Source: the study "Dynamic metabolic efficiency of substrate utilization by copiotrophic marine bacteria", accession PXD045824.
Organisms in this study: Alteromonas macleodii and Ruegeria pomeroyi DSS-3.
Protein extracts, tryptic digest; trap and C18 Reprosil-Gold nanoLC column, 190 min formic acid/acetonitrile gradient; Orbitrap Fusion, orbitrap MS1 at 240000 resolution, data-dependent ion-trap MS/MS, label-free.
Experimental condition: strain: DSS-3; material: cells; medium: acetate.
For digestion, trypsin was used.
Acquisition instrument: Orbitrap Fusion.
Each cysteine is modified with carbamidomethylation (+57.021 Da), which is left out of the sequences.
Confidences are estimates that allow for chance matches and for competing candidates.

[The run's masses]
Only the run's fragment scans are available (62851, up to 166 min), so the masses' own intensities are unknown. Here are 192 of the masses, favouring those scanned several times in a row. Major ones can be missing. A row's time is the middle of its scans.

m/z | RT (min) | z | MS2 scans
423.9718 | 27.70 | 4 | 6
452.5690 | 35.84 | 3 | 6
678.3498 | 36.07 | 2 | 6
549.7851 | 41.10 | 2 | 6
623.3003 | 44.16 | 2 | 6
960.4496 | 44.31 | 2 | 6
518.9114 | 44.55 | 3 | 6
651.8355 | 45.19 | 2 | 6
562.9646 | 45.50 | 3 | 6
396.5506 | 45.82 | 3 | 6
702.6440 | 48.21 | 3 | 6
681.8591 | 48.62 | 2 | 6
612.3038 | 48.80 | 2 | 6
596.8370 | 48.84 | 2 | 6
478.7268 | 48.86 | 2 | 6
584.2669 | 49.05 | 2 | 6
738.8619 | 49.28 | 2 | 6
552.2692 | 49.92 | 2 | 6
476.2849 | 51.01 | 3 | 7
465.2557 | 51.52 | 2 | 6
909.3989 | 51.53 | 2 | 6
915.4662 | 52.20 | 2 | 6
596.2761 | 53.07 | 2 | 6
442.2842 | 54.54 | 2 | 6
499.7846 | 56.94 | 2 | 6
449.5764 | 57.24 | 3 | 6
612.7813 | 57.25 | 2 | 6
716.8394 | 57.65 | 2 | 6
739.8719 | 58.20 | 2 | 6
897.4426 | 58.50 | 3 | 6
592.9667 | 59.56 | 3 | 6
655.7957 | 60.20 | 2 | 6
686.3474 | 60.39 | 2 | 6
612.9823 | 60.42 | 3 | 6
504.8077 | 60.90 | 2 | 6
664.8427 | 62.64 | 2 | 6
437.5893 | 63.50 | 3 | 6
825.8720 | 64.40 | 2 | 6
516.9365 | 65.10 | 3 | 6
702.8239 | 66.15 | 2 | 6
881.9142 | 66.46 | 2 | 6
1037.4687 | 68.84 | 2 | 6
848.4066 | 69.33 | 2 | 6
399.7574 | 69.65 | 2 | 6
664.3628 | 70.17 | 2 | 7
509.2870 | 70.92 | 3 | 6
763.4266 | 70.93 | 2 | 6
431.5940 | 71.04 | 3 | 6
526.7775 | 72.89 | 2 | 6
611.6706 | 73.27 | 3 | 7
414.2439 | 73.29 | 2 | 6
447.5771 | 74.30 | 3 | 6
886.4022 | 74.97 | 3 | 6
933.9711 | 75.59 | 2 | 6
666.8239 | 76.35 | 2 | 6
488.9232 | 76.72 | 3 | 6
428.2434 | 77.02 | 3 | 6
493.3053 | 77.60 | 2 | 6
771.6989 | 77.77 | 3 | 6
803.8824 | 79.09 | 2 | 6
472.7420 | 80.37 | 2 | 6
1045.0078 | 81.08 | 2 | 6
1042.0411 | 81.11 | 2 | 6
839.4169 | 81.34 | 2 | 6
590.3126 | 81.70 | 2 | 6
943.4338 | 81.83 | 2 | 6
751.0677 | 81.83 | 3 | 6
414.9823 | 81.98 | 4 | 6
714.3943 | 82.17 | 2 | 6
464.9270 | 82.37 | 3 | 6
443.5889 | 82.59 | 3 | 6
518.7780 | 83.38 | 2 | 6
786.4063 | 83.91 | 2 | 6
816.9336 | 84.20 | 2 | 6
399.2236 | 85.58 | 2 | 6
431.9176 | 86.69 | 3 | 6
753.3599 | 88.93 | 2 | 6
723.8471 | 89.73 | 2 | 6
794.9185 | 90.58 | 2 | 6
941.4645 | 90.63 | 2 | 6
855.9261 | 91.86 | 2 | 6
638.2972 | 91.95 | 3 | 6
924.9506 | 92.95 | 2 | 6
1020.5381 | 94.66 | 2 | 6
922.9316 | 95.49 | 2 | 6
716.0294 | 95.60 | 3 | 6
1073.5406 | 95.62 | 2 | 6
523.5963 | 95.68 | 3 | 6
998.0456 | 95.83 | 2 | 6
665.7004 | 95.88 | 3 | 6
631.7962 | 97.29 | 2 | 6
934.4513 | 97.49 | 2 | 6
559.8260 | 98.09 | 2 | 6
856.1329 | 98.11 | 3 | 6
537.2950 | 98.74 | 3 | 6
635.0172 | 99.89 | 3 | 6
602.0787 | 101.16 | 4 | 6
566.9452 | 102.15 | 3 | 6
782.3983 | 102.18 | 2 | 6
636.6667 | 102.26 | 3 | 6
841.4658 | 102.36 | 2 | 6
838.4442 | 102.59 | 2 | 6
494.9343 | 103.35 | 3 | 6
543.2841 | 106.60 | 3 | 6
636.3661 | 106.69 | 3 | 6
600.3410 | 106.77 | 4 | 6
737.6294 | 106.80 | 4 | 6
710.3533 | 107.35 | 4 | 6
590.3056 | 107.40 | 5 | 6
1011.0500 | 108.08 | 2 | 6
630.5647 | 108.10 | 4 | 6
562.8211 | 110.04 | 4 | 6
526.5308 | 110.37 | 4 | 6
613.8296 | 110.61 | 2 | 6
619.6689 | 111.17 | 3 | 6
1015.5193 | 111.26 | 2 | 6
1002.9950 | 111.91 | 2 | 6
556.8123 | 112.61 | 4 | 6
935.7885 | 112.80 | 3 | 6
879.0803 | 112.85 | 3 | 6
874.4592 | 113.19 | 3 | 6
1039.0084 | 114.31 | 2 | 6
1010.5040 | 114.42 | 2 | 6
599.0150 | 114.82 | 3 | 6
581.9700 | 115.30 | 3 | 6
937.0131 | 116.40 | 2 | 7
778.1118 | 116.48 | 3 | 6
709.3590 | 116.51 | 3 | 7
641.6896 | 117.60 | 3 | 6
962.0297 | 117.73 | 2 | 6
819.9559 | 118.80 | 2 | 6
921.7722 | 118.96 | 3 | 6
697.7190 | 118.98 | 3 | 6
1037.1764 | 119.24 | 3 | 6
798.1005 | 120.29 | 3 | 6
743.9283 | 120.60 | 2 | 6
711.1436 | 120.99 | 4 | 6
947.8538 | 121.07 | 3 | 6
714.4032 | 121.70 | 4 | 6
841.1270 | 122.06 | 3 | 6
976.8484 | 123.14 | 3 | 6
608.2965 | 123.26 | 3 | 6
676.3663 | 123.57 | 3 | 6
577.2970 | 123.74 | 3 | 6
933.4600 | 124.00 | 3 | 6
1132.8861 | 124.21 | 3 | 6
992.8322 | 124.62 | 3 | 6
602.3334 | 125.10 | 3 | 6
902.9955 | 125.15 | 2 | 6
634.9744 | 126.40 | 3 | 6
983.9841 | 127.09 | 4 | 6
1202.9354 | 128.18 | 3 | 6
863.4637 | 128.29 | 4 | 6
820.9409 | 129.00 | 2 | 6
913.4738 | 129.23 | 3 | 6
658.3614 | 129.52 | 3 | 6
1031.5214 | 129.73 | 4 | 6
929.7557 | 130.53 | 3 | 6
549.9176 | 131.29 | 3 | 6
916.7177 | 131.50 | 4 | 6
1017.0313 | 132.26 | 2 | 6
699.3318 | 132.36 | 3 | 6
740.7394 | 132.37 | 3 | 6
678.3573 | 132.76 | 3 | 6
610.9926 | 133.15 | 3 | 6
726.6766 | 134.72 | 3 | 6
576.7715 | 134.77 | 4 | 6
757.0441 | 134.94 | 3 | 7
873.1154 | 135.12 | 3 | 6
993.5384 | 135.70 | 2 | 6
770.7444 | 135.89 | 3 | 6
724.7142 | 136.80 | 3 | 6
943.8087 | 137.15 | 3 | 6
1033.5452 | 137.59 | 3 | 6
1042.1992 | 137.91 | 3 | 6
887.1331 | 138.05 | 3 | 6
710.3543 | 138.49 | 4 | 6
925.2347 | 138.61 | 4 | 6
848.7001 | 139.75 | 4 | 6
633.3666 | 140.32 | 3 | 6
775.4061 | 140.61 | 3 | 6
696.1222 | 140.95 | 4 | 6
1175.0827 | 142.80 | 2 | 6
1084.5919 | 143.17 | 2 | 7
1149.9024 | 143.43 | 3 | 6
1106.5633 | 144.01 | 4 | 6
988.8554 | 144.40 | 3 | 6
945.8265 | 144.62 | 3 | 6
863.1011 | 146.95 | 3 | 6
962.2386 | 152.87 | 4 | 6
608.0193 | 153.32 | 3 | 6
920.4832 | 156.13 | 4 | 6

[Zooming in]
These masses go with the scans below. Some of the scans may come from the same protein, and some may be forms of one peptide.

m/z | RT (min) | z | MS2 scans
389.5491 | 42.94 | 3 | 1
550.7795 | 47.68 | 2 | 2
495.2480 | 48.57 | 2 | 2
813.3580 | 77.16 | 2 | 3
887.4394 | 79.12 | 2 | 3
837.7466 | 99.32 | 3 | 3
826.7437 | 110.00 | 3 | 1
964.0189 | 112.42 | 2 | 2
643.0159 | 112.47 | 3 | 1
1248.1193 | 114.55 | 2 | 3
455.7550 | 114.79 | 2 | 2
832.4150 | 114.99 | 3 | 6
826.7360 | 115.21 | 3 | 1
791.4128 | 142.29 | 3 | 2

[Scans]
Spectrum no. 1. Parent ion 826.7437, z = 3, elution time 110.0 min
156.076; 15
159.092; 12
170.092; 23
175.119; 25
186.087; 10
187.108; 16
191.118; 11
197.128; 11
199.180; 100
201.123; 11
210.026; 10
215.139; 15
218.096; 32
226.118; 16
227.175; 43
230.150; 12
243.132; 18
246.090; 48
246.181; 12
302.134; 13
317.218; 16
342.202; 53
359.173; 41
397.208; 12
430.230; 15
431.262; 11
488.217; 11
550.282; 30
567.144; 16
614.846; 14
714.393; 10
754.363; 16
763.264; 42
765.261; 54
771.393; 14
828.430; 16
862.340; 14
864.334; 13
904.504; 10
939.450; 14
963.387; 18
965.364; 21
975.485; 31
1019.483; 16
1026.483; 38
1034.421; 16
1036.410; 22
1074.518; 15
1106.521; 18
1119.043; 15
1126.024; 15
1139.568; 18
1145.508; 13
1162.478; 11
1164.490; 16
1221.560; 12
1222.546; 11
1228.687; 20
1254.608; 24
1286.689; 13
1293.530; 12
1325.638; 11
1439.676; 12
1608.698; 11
Best candidate: IIDVSLTKEEQDMFDN[Ammonia-loss]SVNAVK
Probability correct: 25%
From: Malate dehydrogenase (mdh, Q5LXE1), if the peptide is right
Ion assignments: 199.180 (a_2), 342.202 (b_3), 227.175 (b_2), 1019.483 (y_18(2+)), 317.218 (y_3), 302.134 (int(DVS)), 246.181 (y_2), 1608.698 (y_14), 431.262 (y_4), 1222.546 (y_11)

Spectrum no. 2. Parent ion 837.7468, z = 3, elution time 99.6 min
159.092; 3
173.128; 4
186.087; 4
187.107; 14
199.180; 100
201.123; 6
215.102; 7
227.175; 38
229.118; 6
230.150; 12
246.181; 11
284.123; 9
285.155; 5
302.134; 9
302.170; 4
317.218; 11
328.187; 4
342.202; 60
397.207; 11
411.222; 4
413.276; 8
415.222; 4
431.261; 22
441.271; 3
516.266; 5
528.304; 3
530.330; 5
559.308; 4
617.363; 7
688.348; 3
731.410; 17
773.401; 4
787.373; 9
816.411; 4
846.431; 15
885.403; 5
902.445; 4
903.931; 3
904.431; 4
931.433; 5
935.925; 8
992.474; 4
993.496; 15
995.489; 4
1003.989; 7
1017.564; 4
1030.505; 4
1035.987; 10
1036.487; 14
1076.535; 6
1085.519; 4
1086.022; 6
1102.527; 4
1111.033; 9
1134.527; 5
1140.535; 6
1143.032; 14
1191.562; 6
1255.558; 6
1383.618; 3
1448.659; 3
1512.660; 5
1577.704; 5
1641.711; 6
Best candidate: IIDVSLTKEEQDM[Oxidation]FDNSVNAVK
Probability correct: 99%
From: Malate dehydrogenase (mdh, Q5LXE1)
Ion assignments: 199.180 (a_2), 342.202 (b_3), 227.175 (b_2), 431.261 (y_4), 731.410 (y_7), 993.496 (y_9), 846.431 (y_8), 187.107 (int(VS)), 1036.487 (y_18(2+)+i), 1143.032 (y_20(2+)), 230.150 (int(TK)), 246.181 (y_2), 317.218 (y_3), 1035.987 (y_18(2+)), 1111.033 (y_20-64(2+)), 284.123 (int(DVS-18)), 302.134 (int(DVS)), 935.925 (y_16(2+)), 413.276 (a_4), 617.363 (y_6), 215.102 (int(DV)), 1003.989 (y_18-64(2+)), 1641.711 (y_14), 1076.535 (y_10-64), 1191.562 (y_11-64), 201.123 (int(SL)), 1140.535 (y_10), 1255.558 (y_11), 229.118 (int(ID)), 1086.022 (y_19(2+)+i), 1577.704 (y_14-64), 285.155 (int(VNA)), 885.403 (y_15(2+)), 1512.660 (y_13), 1134.527 (y_20-17(2+)), 530.330 (y_5), 328.187 (int(IDV)), 904.431 (y_16-64(2+)+i), 415.222 (int(IDVS)), 992.474 (y_17(2+)), 173.128 (int(SL-28)), 1085.519 (y_19(2+)), 302.170 (int(SLT)), 186.087 (int(NA)), 816.411 (precursor-64(3+)), 441.271 (b_4), 903.931 (y_16-64(2+)), 1448.659 (y_13-64), 528.304 (b_5), 1383.618 (y_12)

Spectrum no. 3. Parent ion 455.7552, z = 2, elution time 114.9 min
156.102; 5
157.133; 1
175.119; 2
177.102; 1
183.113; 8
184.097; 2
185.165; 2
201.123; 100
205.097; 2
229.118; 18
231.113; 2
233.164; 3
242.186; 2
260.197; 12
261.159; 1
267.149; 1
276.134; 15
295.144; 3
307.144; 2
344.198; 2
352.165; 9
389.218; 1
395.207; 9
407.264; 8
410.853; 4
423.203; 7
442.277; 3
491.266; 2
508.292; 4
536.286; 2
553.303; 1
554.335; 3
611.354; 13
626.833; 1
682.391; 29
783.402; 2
Best candidate: DLAGFFLK
Probability correct: 99%
From: Riboflavin biosynthesis protein RibD (ribD, Q5LSL3)
Ion assignments: 201.123 (a_2), 682.391 (y_6), 229.118 (b_2), 276.134 (int(AGF)), 611.354 (y_5), 260.197 (y_2), 352.165 (int(GFF)), 407.264 (y_3), 423.203 (int(AGFF)), 233.164 (int(FL-28)), 295.144 (int(FF)), 554.335 (y_4), 205.097 (int(GF)), 242.186 (y_2-18), 389.218 (int(LAGF)), 261.159 (int(FL)), 267.149 (int(FF-28)), 177.102 (int(GF-28))

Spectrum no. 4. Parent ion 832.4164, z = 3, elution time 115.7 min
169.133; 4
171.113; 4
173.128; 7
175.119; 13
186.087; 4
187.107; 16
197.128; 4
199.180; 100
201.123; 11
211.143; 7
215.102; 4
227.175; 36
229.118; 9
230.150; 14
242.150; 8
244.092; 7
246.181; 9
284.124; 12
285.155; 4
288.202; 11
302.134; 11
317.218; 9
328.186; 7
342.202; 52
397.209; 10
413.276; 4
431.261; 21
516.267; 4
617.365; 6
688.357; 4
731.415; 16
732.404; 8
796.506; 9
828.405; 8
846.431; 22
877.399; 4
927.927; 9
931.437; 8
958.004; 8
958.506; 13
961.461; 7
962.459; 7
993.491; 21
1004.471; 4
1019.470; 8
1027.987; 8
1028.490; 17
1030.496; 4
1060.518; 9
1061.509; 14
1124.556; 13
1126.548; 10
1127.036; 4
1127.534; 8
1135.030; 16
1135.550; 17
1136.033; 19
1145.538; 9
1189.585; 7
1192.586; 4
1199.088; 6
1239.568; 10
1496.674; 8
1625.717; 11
Compared with scan 2, the neutral mass is about 15.99 Da lighter. Shared peaks include that scan's b_3, y_2, y_3, y_4, y_6, y_7, y_8 and y_9. Shifted by that mass, divided by the ion's charge: that scan's y_10 to 1124.556, y_11 to 1239.568, y_13 to 1496.674, y_14 to 1625.717, y_15(2+) to 877.399.
Best candidate: IIDVSLTKEEQDMFDNSVNAVK
Probability correct: 99%
From: Malate dehydrogenase (mdh, Q5LXE1)
Ion assignments: 199.180 (a_2), 342.202 (b_3), 227.175 (b_2), 846.431 (y_8), 993.491 (y_9), 431.261 (y_4), 1028.490 (y_18(2+)+i), 1135.030 (y_20(2+)), 187.107 (int(VS)), 731.415 (y_7), 230.150 (int(TK)), 1124.556 (y_10), 284.124 (int(DVS-18)), 201.123 (int(SL)), 1625.717 (y_14), 302.134 (int(DVS)), 1239.568 (y_11), 246.181 (y_2), 317.218 (y_3), 927.927 (y_16(2+)), 229.118 (int(ID)), 1496.674 (y_13), 1019.470 (y_18-17(2+)), 1027.987 (y_18(2+)), 931.437 (b_16-17(2+)), 328.186 (int(IDV)), 173.128 (int(SL-28)), 244.092 (int(QD)), 617.365 (y_6), 215.102 (int(DV)), 285.155 (int(VNA)), 877.399 (y_15(2+)), 171.113 (int(AV)), 186.087 (int(NA))

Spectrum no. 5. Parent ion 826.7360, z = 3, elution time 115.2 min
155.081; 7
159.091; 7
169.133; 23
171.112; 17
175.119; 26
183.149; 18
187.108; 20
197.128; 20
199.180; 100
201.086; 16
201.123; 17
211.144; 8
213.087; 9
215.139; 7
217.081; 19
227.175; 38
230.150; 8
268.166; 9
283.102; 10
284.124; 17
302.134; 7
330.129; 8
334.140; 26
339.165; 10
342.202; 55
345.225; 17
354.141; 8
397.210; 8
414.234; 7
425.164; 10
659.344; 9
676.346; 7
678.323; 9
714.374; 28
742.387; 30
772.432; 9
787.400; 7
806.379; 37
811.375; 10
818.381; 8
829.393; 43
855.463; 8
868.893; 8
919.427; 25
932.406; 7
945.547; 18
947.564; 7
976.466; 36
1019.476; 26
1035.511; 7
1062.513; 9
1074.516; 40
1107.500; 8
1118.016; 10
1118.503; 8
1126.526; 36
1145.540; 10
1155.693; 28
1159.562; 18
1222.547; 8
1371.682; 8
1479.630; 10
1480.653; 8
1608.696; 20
Compared with scan 4, this peptide measures about 17.04 Da lighter. The peaks in common include that scan's b_2 and b_3. Moved by the same mass: that scan's y_7 to 714.374, y_8 to 829.393, y_9 to 976.466, y_10 to 1107.500, y_11 to 1222.547.
Best candidate: IIDVSLTKEEQDMFDNSVN[Ammonia-loss]AVK
Probability correct: 65%
From: Malate dehydrogenase (mdh, Q5LXE1), if the peptide is right
Ion assignments: 199.180 (a_2), 342.202 (b_3), 829.393 (y_8), 227.175 (b_2), 976.466 (y_9), 1126.526 (y_20(2+)), 714.374 (y_7), 1019.476 (y_18(2+)), 919.427 (y_16(2+)), 1608.696 (y_14), 197.128 (int(LT-18)), 187.108 (int(VS)), 201.123 (int(SL)), 171.112 (int(AV)), 284.124 (int(SVN[Ammonia-loss])), 1118.016 (y_20-17(2+)), 1479.630 (y_13), 1222.547 (y_11), 230.150 (int(TK)), 868.893 (y_15(2+)), 1371.682 (b_12), 397.210 (y_4-17), 1107.500 (y_10), 302.134 (int(DVS)), 414.234 (y_4), 215.139 (int(LT))

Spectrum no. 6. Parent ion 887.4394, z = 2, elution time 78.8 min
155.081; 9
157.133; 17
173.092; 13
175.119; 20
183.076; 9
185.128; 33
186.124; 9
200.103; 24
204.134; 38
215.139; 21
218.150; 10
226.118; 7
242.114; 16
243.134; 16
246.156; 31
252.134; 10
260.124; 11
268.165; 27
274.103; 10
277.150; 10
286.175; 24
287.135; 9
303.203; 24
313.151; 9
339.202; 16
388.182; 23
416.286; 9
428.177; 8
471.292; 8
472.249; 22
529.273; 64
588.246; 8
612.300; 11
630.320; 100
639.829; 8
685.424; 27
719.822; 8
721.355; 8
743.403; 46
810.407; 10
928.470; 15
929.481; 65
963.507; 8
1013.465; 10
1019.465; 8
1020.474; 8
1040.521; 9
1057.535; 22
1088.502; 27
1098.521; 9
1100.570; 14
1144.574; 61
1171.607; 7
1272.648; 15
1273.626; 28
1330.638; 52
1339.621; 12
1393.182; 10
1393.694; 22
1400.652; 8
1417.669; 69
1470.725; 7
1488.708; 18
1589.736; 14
Best candidate: IATASGESQWITGPEAR
Probability correct: 99%
From: Riboflavin biosynthesis protein RibD (ribD, Q5LSL3)
Ion assignments: 1417.669 (y_13), 929.481 (y_8), 529.273 (y_5), 1144.574 (b_11), 1330.638 (y_12), 743.403 (y_7), 185.128 (b_2), 246.156 (y_2), 1273.626 (y_11), 268.165 (b_3-18), 286.175 (b_3), 1057.535 (y_9), 472.249 (y_4), 215.139 (int(IT)), 175.119 (y_1), 1488.708 (y_14), 157.133 (a_2), 339.202 (b_4-18), 1589.736 (y_15), 173.092 (int(AT)), 612.300 (b_7-18), 274.103 (int(SGE)), 1013.465 (b_10-18), 1040.521 (y_9-17), 155.081 (int(GP)), 1400.652 (y_13-17)
Probably mixed in: TSAQITAHYDPATLVGK/2 at m/z 886.96, with 204.134 (y_2), 260.124 (b_3), 303.203 (y_3), 388.182 (b_4), 416.286 (y_4), 685.424 (y_7), 810.407 (b_8), 1088.502 (b_10), 1100.570 (y_10), 1171.607 (y_11), 1470.725 (b_14)

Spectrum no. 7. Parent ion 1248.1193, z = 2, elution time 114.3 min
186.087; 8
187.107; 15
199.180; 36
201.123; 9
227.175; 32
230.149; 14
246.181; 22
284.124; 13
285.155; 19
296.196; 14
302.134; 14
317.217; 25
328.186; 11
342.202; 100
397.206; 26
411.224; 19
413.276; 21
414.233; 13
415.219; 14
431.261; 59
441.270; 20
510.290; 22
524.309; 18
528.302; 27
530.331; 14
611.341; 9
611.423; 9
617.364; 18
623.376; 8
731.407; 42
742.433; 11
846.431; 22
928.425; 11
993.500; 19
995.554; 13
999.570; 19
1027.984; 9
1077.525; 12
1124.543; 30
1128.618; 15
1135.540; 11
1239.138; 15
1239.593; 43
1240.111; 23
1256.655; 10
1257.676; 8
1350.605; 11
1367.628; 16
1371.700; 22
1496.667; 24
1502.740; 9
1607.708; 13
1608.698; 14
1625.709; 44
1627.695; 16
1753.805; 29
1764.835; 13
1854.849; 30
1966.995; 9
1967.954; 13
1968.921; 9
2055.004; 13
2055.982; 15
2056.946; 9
The same neutral mass as scan 4, at another charge. Recurring here: scan 4's y_6, y_7, y_8, y_9, y_10, y_13, y_14 and y_18(2+).
Best candidate: IIDVSLTKEEQDMFDNSVNAVK
Probability correct: 99%
From: Malate dehydrogenase (mdh, Q5LXE1)
Ion assignments: 342.202 (b_3), 431.261 (y_4), 1625.709 (y_14), 731.407 (y_7), 199.180 (a_2), 227.175 (b_2), 1124.543 (y_10), 1854.849 (y_16), 1753.805 (y_15), 528.302 (b_5), 317.217 (y_3), 1496.667 (y_13), 846.431 (y_8), 1371.700 (b_12), 510.290 (b_5-18), 246.181 (y_2), 413.276 (a_4), 441.270 (b_4), 285.155 (int(VNA)), 999.570 (b_9), 993.500 (y_9), 617.364 (y_6), 1367.628 (y_12), 1128.618 (b_10), 187.107 (int(VS)), 302.134 (int(DVS)), 230.149 (int(TK)), 415.219 (int(IDVS)), 530.331 (y_5), 1607.708 (y_14-18), 284.124 (int(DVS-18)), 1764.835 (b_15), 414.233 (y_4-17), 1077.525 (y_19(2+)), 742.433 (b_7), 1350.605 (y_12-17), 328.186 (int(IDV)), 1027.984 (y_18(2+)), 1502.740 (b_13), 201.123 (int(SL)), 623.376 (b_6-18), 186.087 (int(NA))

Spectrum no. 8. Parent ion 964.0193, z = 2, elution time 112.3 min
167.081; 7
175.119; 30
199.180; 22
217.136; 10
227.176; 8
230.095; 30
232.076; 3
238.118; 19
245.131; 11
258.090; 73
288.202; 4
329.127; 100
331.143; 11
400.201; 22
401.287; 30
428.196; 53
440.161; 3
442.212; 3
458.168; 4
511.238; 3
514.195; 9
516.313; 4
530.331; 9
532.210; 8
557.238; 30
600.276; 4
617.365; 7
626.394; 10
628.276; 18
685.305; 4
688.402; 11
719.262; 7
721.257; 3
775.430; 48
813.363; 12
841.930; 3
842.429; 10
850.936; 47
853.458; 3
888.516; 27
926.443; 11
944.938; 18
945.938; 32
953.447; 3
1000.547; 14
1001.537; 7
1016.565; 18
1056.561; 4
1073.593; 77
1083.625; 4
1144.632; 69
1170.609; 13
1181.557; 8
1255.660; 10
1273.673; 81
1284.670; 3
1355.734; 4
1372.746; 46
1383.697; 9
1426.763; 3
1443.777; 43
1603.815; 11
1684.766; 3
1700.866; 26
Best candidate: LIPCAVEAGQISATDLLR
Probability correct: 99%
From: Riboflavin biosynthesis protein RibD (ribD, Q5LSL3)
Ion assignments: 329.127 (int(PCA)), 1273.673 (y_12), 1073.593 (y_10), 258.090 (int(PC)), 1144.632 (y_11), 428.196 (int(PCAV)), 775.430 (y_7), 850.936 (y_16(2+)), 1372.746 (y_13), 1443.777 (y_14), 557.238 (int(PCAVE)), 175.119 (y_1), 401.287 (y_3), 230.095 (int(PC-28)), 888.516 (y_8), 1700.866 (y_16), 199.180 (a_2), 628.276 (int(PCAVEA)), 1016.565 (y_9), 688.402 (y_6), 1603.815 (y_15), 331.143 (int(CAV)), 1255.660 (y_12-18), 842.429 (y_16-17(2+)), 227.176 (b_2), 617.365 (y_5), 516.313 (y_4), 288.202 (y_2), 1056.561 (y_10-17), 442.212 (int(IPCA)), 1426.763 (y_14-17), 232.076 (int(CA)), 841.930 (y_16-18(2+))

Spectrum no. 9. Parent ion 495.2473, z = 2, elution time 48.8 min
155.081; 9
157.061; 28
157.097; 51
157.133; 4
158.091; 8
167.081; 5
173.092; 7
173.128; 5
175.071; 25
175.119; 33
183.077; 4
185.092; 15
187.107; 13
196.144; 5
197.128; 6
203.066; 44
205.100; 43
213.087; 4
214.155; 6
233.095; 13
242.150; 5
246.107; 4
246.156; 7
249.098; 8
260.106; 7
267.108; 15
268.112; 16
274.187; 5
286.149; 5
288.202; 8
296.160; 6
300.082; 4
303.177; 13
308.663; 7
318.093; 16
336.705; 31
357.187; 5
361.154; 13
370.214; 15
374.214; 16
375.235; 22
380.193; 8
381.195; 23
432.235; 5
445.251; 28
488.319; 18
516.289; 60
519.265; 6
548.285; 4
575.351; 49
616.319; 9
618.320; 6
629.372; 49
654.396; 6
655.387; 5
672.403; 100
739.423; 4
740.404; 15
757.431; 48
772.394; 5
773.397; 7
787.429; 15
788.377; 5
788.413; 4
Best candidate: SDDPSLTVR
Probability correct: 99%
From: Riboflavin biosynthesis protein RibD (ribD, Q5LSL3)
Ion assignments: 672.403 (y_6), 575.351 (y_5), 203.066 (b_2), 175.119 (y_1), 336.705 (y_6(2+)), 175.071 (a_2), 375.235 (y_3), 488.319 (y_4), 318.093 (b_3), 787.429 (y_7), 158.091 (y_1-17), 654.396 (y_6-18), 274.187 (y_2), 300.082 (b_3-18)
Probably mixed in: TMQLAAAGAR/2 at m/z 495.26, with 233.095 (b_2), 246.156 (y_2), 303.177 (y_3), 361.154 (b_3), 374.214 (y_4), 445.251 (y_5), 516.289 (y_6), 629.372 (y_7), 757.431 (y_8)

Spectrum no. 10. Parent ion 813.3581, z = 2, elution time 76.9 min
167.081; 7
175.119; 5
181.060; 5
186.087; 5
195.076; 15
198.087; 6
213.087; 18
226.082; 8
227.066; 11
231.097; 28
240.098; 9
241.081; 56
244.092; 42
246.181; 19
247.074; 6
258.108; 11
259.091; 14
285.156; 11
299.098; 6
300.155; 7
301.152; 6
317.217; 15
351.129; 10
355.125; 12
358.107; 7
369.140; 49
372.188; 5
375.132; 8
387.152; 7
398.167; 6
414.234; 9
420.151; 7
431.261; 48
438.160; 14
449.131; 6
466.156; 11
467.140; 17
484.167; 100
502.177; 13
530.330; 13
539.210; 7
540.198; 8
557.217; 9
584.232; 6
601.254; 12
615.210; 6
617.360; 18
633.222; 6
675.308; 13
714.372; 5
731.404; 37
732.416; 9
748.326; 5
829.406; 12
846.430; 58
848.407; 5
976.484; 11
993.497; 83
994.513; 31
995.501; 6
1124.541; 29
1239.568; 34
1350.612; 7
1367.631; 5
Relative to scan 7, the neutral mass is about 869.52 Da lighter. The peaks in common include scan 7's y_4, y_5, y_6, y_7, y_8, y_9, y_10 and y_12. Moved by the same mass: that scan's b_10 to 259.091 (b_2 here), b_12 to 502.177 (b_4 here), b_13 to 633.222 (b_5 here).
Best candidate: EEQDMFDNSVNAVK
Probability correct: 99%
From: Malate dehydrogenase (mdh, Q5LXE1)
Ion assignments: 484.167 (b_4-18), 993.497 (y_9), 846.430 (y_8), 241.081 (b_2-18), 369.140 (b_3-18), 431.261 (y_4), 244.092 (int(QD)), 731.404 (y_7), 1239.568 (y_11), 1124.541 (y_10), 231.097 (a_2), 246.181 (y_2), 617.360 (y_6), 317.217 (y_3), 259.091 (b_2), 675.308 (y_12-18(2+)), 530.330 (y_5), 502.177 (b_4), 829.406 (y_8-17), 285.156 (int(VNA)), 258.108 (int(EQ)), 976.484 (y_9-17), 240.098 (int(EQ-18)), 414.234 (y_4-17), 375.132 (int(QDM)), 1350.612 (y_12-17), 387.152 (b_3), 247.074 (int(DM)), 633.222 (b_5), 301.152 (int(NSV)), 615.210 (b_5-18), 186.087 (int(NA)), 1367.631 (y_12), 714.372 (y_7-17), 372.188 (int(SVNA))

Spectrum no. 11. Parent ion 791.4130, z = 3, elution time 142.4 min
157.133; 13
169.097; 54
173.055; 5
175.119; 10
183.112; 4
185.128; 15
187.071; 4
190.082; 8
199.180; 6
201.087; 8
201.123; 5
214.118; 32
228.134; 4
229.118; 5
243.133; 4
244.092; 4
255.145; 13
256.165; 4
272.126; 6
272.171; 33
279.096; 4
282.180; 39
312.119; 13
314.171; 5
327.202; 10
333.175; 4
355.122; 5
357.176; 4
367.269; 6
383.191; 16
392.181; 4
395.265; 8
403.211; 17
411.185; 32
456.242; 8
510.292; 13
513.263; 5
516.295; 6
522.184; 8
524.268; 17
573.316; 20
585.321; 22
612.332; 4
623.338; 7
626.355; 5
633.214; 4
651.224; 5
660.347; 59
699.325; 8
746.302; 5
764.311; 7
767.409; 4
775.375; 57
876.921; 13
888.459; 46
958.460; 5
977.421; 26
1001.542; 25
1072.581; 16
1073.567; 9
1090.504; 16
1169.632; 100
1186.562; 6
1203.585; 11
Best candidate: VNIEGGEYDLLPALLDSGLMPR
Probability correct: 99%
From: Methyltransferase, FkbM family (SPO3384, Q5LN28)
Ion assignments: 1169.632 (y_11), 660.347 (y_6), 775.375 (y_7), 169.097 (int(PA)), 888.459 (y_8), 282.180 (int(LPA)), 272.171 (y_2), 214.118 (b_2), 977.421 (b_9), 1001.542 (y_9), 585.321 (y_11(2+)), 573.316 (y_5), 403.211 (y_3), 1090.504 (b_10), 1072.581 (y_10), 185.128 (int(AL)), 510.292 (int(PALLD)), 157.133 (int(AL-28)), 255.145 (y_2-17), 1203.585 (b_11), 327.202 (b_3), 175.119 (y_1), 456.242 (b_4), 699.325 (b_7), 395.265 (int(LLPA)), 1186.562 (b_11-17), 516.295 (y_4), 229.118 (int(DL)), 201.123 (int(DL-28)), 513.263 (b_5), 244.092 (int(EGG)), 187.071 (int(EG)), 243.133 (int(IE)), 228.134 (int(NI)), 357.176 (int(NIE)), 279.096 (int(YD)), 392.181 (int(YDL))

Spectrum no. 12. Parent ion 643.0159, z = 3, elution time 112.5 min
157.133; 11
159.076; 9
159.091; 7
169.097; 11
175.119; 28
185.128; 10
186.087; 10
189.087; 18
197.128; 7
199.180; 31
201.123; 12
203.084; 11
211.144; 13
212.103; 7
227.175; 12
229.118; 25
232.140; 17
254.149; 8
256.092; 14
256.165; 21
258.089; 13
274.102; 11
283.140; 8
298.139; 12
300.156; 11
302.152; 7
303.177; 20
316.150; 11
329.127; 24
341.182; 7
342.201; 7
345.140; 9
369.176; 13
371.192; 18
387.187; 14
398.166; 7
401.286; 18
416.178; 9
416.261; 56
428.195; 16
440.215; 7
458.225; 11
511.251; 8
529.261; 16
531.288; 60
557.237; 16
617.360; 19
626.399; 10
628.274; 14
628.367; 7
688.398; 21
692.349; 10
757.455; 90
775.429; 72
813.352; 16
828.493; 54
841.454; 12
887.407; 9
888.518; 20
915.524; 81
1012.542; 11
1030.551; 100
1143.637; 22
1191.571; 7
The same neutral mass as scan 8, at another charge and at about the same time. The peaks in common include that scan's b_2, y_1, y_3, y_5, y_6, y_7 and y_8.
Best candidate: LIPCAVEAGQISATDLLR
Probability correct: 90%
From: Riboflavin biosynthesis protein RibD (ribD, Q5LSL3)
Ion assignments: 775.429 (y_7), 199.180 (a_2), 175.119 (y_1), 688.398 (y_6), 888.518 (y_8), 617.360 (y_5), 401.286 (y_3), 227.175 (b_2)
Probably mixed in: AALDSALLDLAGR/2 at m/z 643.36, with 232.140 (y_2), 256.165 (b_3), 303.177 (y_3), 371.192 (b_4), 416.261 (y_4), 458.225 (b_5), 529.261 (b_6), 531.288 (y_5), 757.455 (y_7), 828.493 (y_8), 915.524 (y_9), 1030.551 (y_10), 1143.637 (y_11)

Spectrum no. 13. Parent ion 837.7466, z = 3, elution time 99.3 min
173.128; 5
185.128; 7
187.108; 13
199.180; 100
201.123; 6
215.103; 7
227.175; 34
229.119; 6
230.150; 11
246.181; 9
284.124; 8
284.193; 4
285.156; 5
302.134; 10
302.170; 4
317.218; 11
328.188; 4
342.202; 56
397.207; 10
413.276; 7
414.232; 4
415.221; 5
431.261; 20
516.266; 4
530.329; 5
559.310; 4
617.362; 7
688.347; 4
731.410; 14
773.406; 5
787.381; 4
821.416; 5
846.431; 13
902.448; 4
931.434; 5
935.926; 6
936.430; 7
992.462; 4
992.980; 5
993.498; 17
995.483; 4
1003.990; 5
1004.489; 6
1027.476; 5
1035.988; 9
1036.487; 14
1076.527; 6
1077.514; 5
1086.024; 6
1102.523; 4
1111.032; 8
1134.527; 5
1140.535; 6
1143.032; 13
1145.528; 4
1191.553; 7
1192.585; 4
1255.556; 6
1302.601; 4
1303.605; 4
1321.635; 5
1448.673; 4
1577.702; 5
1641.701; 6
The same precursor as scan 2 and at about the same time. The peaks in common include scan 2's y_9, y_10, y_11, y_14, y_16(2+), y_17(2+), y_18(2+) and y_20(2+).
Best candidate: IIDVSLTKEEQDM[Oxidation]FDNSVNAVK
Probability correct: 99%
From: Malate dehydrogenase (mdh, Q5LXE1)
Ion assignments: 199.180 (a_2), 342.202 (b_3), 227.175 (b_2), 431.261 (y_4), 993.498 (y_9), 731.410 (y_7), 1036.487 (y_18(2+)+i), 1143.032 (y_20(2+)), 187.108 (int(VS)), 846.431 (y_8), 230.150 (int(TK)), 317.218 (y_3), 302.134 (int(DVS)), 246.181 (y_2), 1035.988 (y_18(2+)), 284.124 (int(DVS-18)), 1111.032 (y_20-64(2+)), 936.430 (y_16(2+)+i), 617.362 (y_6), 215.103 (int(DV)), 1004.489 (y_18-64(2+)+i), 1140.535 (y_10), 201.123 (int(SL)), 1641.701 (y_14), 935.926 (y_16(2+)), 1255.556 (y_11), 229.119 (int(ID)), 1134.527 (y_20-17(2+)), 415.221 (int(IDVS)), 285.156 (int(VNA)), 173.128 (int(SL-28)), 1577.702 (y_14-64), 530.329 (y_5), 1003.990 (y_18-64(2+)), 1027.476 (y_18-17(2+)), 992.462 (y_17(2+)), 302.170 (int(SLT)), 1448.673 (y_13-64), 414.232 (y_4-17), 328.188 (int(IDV))

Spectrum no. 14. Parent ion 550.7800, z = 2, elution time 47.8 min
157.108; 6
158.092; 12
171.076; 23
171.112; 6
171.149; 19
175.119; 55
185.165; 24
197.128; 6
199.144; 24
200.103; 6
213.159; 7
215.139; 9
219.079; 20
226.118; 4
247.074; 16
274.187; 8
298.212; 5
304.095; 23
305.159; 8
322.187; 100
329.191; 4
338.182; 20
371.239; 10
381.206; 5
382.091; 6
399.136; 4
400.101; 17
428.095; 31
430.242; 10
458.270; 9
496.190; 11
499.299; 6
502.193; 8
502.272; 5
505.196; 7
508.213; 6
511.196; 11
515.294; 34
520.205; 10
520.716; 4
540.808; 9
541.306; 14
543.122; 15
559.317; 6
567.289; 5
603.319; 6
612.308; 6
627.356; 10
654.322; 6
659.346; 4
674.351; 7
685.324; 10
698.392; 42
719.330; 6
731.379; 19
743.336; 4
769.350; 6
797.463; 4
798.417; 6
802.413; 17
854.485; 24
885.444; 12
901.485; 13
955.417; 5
Best candidate: DMGVAQQPVR
Probability correct: 99%
From: Riboflavin biosynthesis protein RibD (ribD, Q5LSL3)
Ion assignments: 175.119 (y_1), 698.392 (y_6), 854.485 (y_8), 304.095 (b_3), 219.079 (a_2), 247.074 (b_2), 158.092 (y_1-17), 371.239 (y_3), 627.356 (y_5), 274.187 (y_2), 157.108 (y_1-18), 499.299 (y_4), 797.463 (y_7)
Probably mixed in: FGEDSYQTR/2 at m/z 551.74, with 567.289 (y_4), 654.322 (y_5), 769.350 (y_6), 955.417 (y_8)

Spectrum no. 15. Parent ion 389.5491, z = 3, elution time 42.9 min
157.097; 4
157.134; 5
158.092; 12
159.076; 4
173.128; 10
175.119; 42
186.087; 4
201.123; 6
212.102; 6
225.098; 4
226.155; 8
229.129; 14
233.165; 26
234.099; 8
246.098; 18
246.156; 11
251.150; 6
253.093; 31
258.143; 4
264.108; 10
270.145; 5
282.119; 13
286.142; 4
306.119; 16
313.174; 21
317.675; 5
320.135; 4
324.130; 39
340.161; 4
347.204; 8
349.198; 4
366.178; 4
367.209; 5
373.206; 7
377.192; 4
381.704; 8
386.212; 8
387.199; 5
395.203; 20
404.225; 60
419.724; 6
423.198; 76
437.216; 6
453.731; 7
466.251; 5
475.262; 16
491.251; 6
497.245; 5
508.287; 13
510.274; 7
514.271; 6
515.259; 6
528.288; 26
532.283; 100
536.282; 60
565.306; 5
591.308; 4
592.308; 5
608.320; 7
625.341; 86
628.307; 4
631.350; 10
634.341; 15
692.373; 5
Best candidate: HDAVLVGAGTAR
Probability correct: 90%
From: Riboflavin biosynthesis protein RibD (ribD, Q5LSL3)
Ion assignments: 532.283 (y_6), 423.198 (b_4), 404.225 (y_4), 536.282 (b_5), 175.119 (y_1), 324.130 (b_3), 253.093 (b_2), 395.203 (a_4), 475.262 (y_5), 306.119 (b_3-18), 229.129 (y_2-17), 508.287 (a_5), 158.092 (y_1-17), 246.156 (y_2), 631.350 (y_7), 386.212 (y_4-18), 347.204 (y_3), 373.206 (b_8-18(2+)), 515.259 (y_6-17), 212.102 (b_4(2+)), 514.271 (y_6-18), 387.199 (y_4-17), 692.373 (b_7), 157.097 (int(VG)), 286.142 (int(DAV)), 225.098 (a_2), 159.076 (int(GT)), 186.087 (int(GAG))

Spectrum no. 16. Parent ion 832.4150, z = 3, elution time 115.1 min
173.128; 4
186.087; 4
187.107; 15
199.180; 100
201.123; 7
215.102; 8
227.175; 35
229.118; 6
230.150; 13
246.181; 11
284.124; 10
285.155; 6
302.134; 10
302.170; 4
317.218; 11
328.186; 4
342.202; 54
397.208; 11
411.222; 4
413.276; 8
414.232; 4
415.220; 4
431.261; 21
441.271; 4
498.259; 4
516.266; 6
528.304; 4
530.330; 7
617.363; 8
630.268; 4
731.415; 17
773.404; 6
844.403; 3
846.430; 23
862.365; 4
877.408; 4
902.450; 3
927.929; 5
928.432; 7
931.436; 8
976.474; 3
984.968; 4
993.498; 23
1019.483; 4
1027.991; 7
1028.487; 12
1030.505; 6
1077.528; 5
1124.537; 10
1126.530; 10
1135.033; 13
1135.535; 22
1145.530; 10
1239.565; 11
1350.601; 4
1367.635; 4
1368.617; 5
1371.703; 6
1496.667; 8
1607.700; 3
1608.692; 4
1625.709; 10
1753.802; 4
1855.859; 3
The same neutral mass as scan 7, in a different charge state. The peaks in common include that scan's y_9, y_10, y_12, y_13, y_14, y_15, y_18(2+) and y_19(2+).
Best candidate: IIDVSLTKEEQDMFDNSVNAVK
Probability correct: 99%
From: Malate dehydrogenase (mdh, Q5LXE1)
Ion assignments: 199.180 (a_2), 342.202 (b_3), 227.175 (b_2), 993.498 (y_9), 846.430 (y_8), 1135.535 (y_20(2+)+i), 431.261 (y_4), 187.107 (int(VS)), 230.150 (int(TK)), 1135.033 (y_20(2+)), 1028.487 (y_18(2+)+i), 1239.565 (y_11), 246.181 (y_2), 317.218 (y_3), 302.134 (int(DVS)), 1124.537 (y_10), 1625.709 (y_14), 1126.530 (y_20-17(2+)), 284.124 (int(DVS-18)), 617.363 (y_6), 215.102 (int(DV)), 931.436 (b_16-17(2+)), 413.276 (a_4), 1496.667 (y_13), 1027.991 (y_18(2+)), 201.123 (int(SL)), 928.432 (y_16(2+)+i), 530.330 (y_5), 229.118 (int(ID)), 285.155 (int(VNA)), 1371.703 (b_12), 927.929 (y_16(2+)), 1077.528 (y_19(2+)), 1367.635 (y_12), 877.408 (y_15(2+)), 328.186 (int(IDV)), 528.304 (b_5), 441.271 (b_4), 302.170 (int(SLT)), 1350.601 (y_12-17), 415.220 (int(IDVS)), 173.128 (int(SL-28)), 1608.692 (y_14-17), 414.232 (y_4-17), 1753.802 (y_15), 1019.483 (y_18-17(2+)), 186.087 (int(NA)), 1607.700 (y_14-18), 976.474 (y_9-17)

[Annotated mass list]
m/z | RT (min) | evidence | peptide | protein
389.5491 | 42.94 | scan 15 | HDAVLVGAGTAR | ribD
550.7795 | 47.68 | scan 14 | DMGVAQQPVR | ribD
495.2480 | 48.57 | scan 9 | SDDPSLTVR | ribD
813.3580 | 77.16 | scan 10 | EEQDMFDNSVNAVK | mdh
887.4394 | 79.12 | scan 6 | IATASGESQWITGPEAR | ribD
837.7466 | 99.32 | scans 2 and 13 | IIDVSLTKEEQDM[Oxidation]FDNSVNAVK | mdh
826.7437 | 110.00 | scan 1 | IIDVSLTKEEQDMFDN[Ammonia-loss]SVNAVK (only a guess) | mdh, if the peptide is right
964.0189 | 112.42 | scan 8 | LIPCAVEAGQISATDLLR | ribD
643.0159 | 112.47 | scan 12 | LIPCAVEAGQISATDLLR | ribD
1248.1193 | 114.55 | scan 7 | IIDVSLTKEEQDMFDNSVNAVK | mdh
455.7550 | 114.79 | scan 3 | DLAGFFLK | ribD
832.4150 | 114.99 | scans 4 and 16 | IIDVSLTKEEQDMFDNSVNAVK | mdh
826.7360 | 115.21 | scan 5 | IIDVSLTKEEQDMFDNSVN[Ammonia-loss]AVK (uncertain) | mdh, if the peptide is right
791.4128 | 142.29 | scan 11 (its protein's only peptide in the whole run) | VNIEGGEYDLLPALLDSGLMPR | Methyltransferase, FkbM family (Q5LN28) (rests on one peptide)

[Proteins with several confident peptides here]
- Scans 2, 4, 7, 10, 13 and 16: 2 peptides of Malate dehydrogenase (mdh, Q5LXE1). These scans cover residues 285-306 of its 320 residues. Scans 1 and 5 may belong here too.
- Scans 3, 6, 8, 9, 12, 14 and 15: 6 peptides of Riboflavin biosynthesis protein RibD (ribD, Q5LSL3). These scans cover residues 136-143, 163-179, 189-219 and 266-283 of its 364 residues.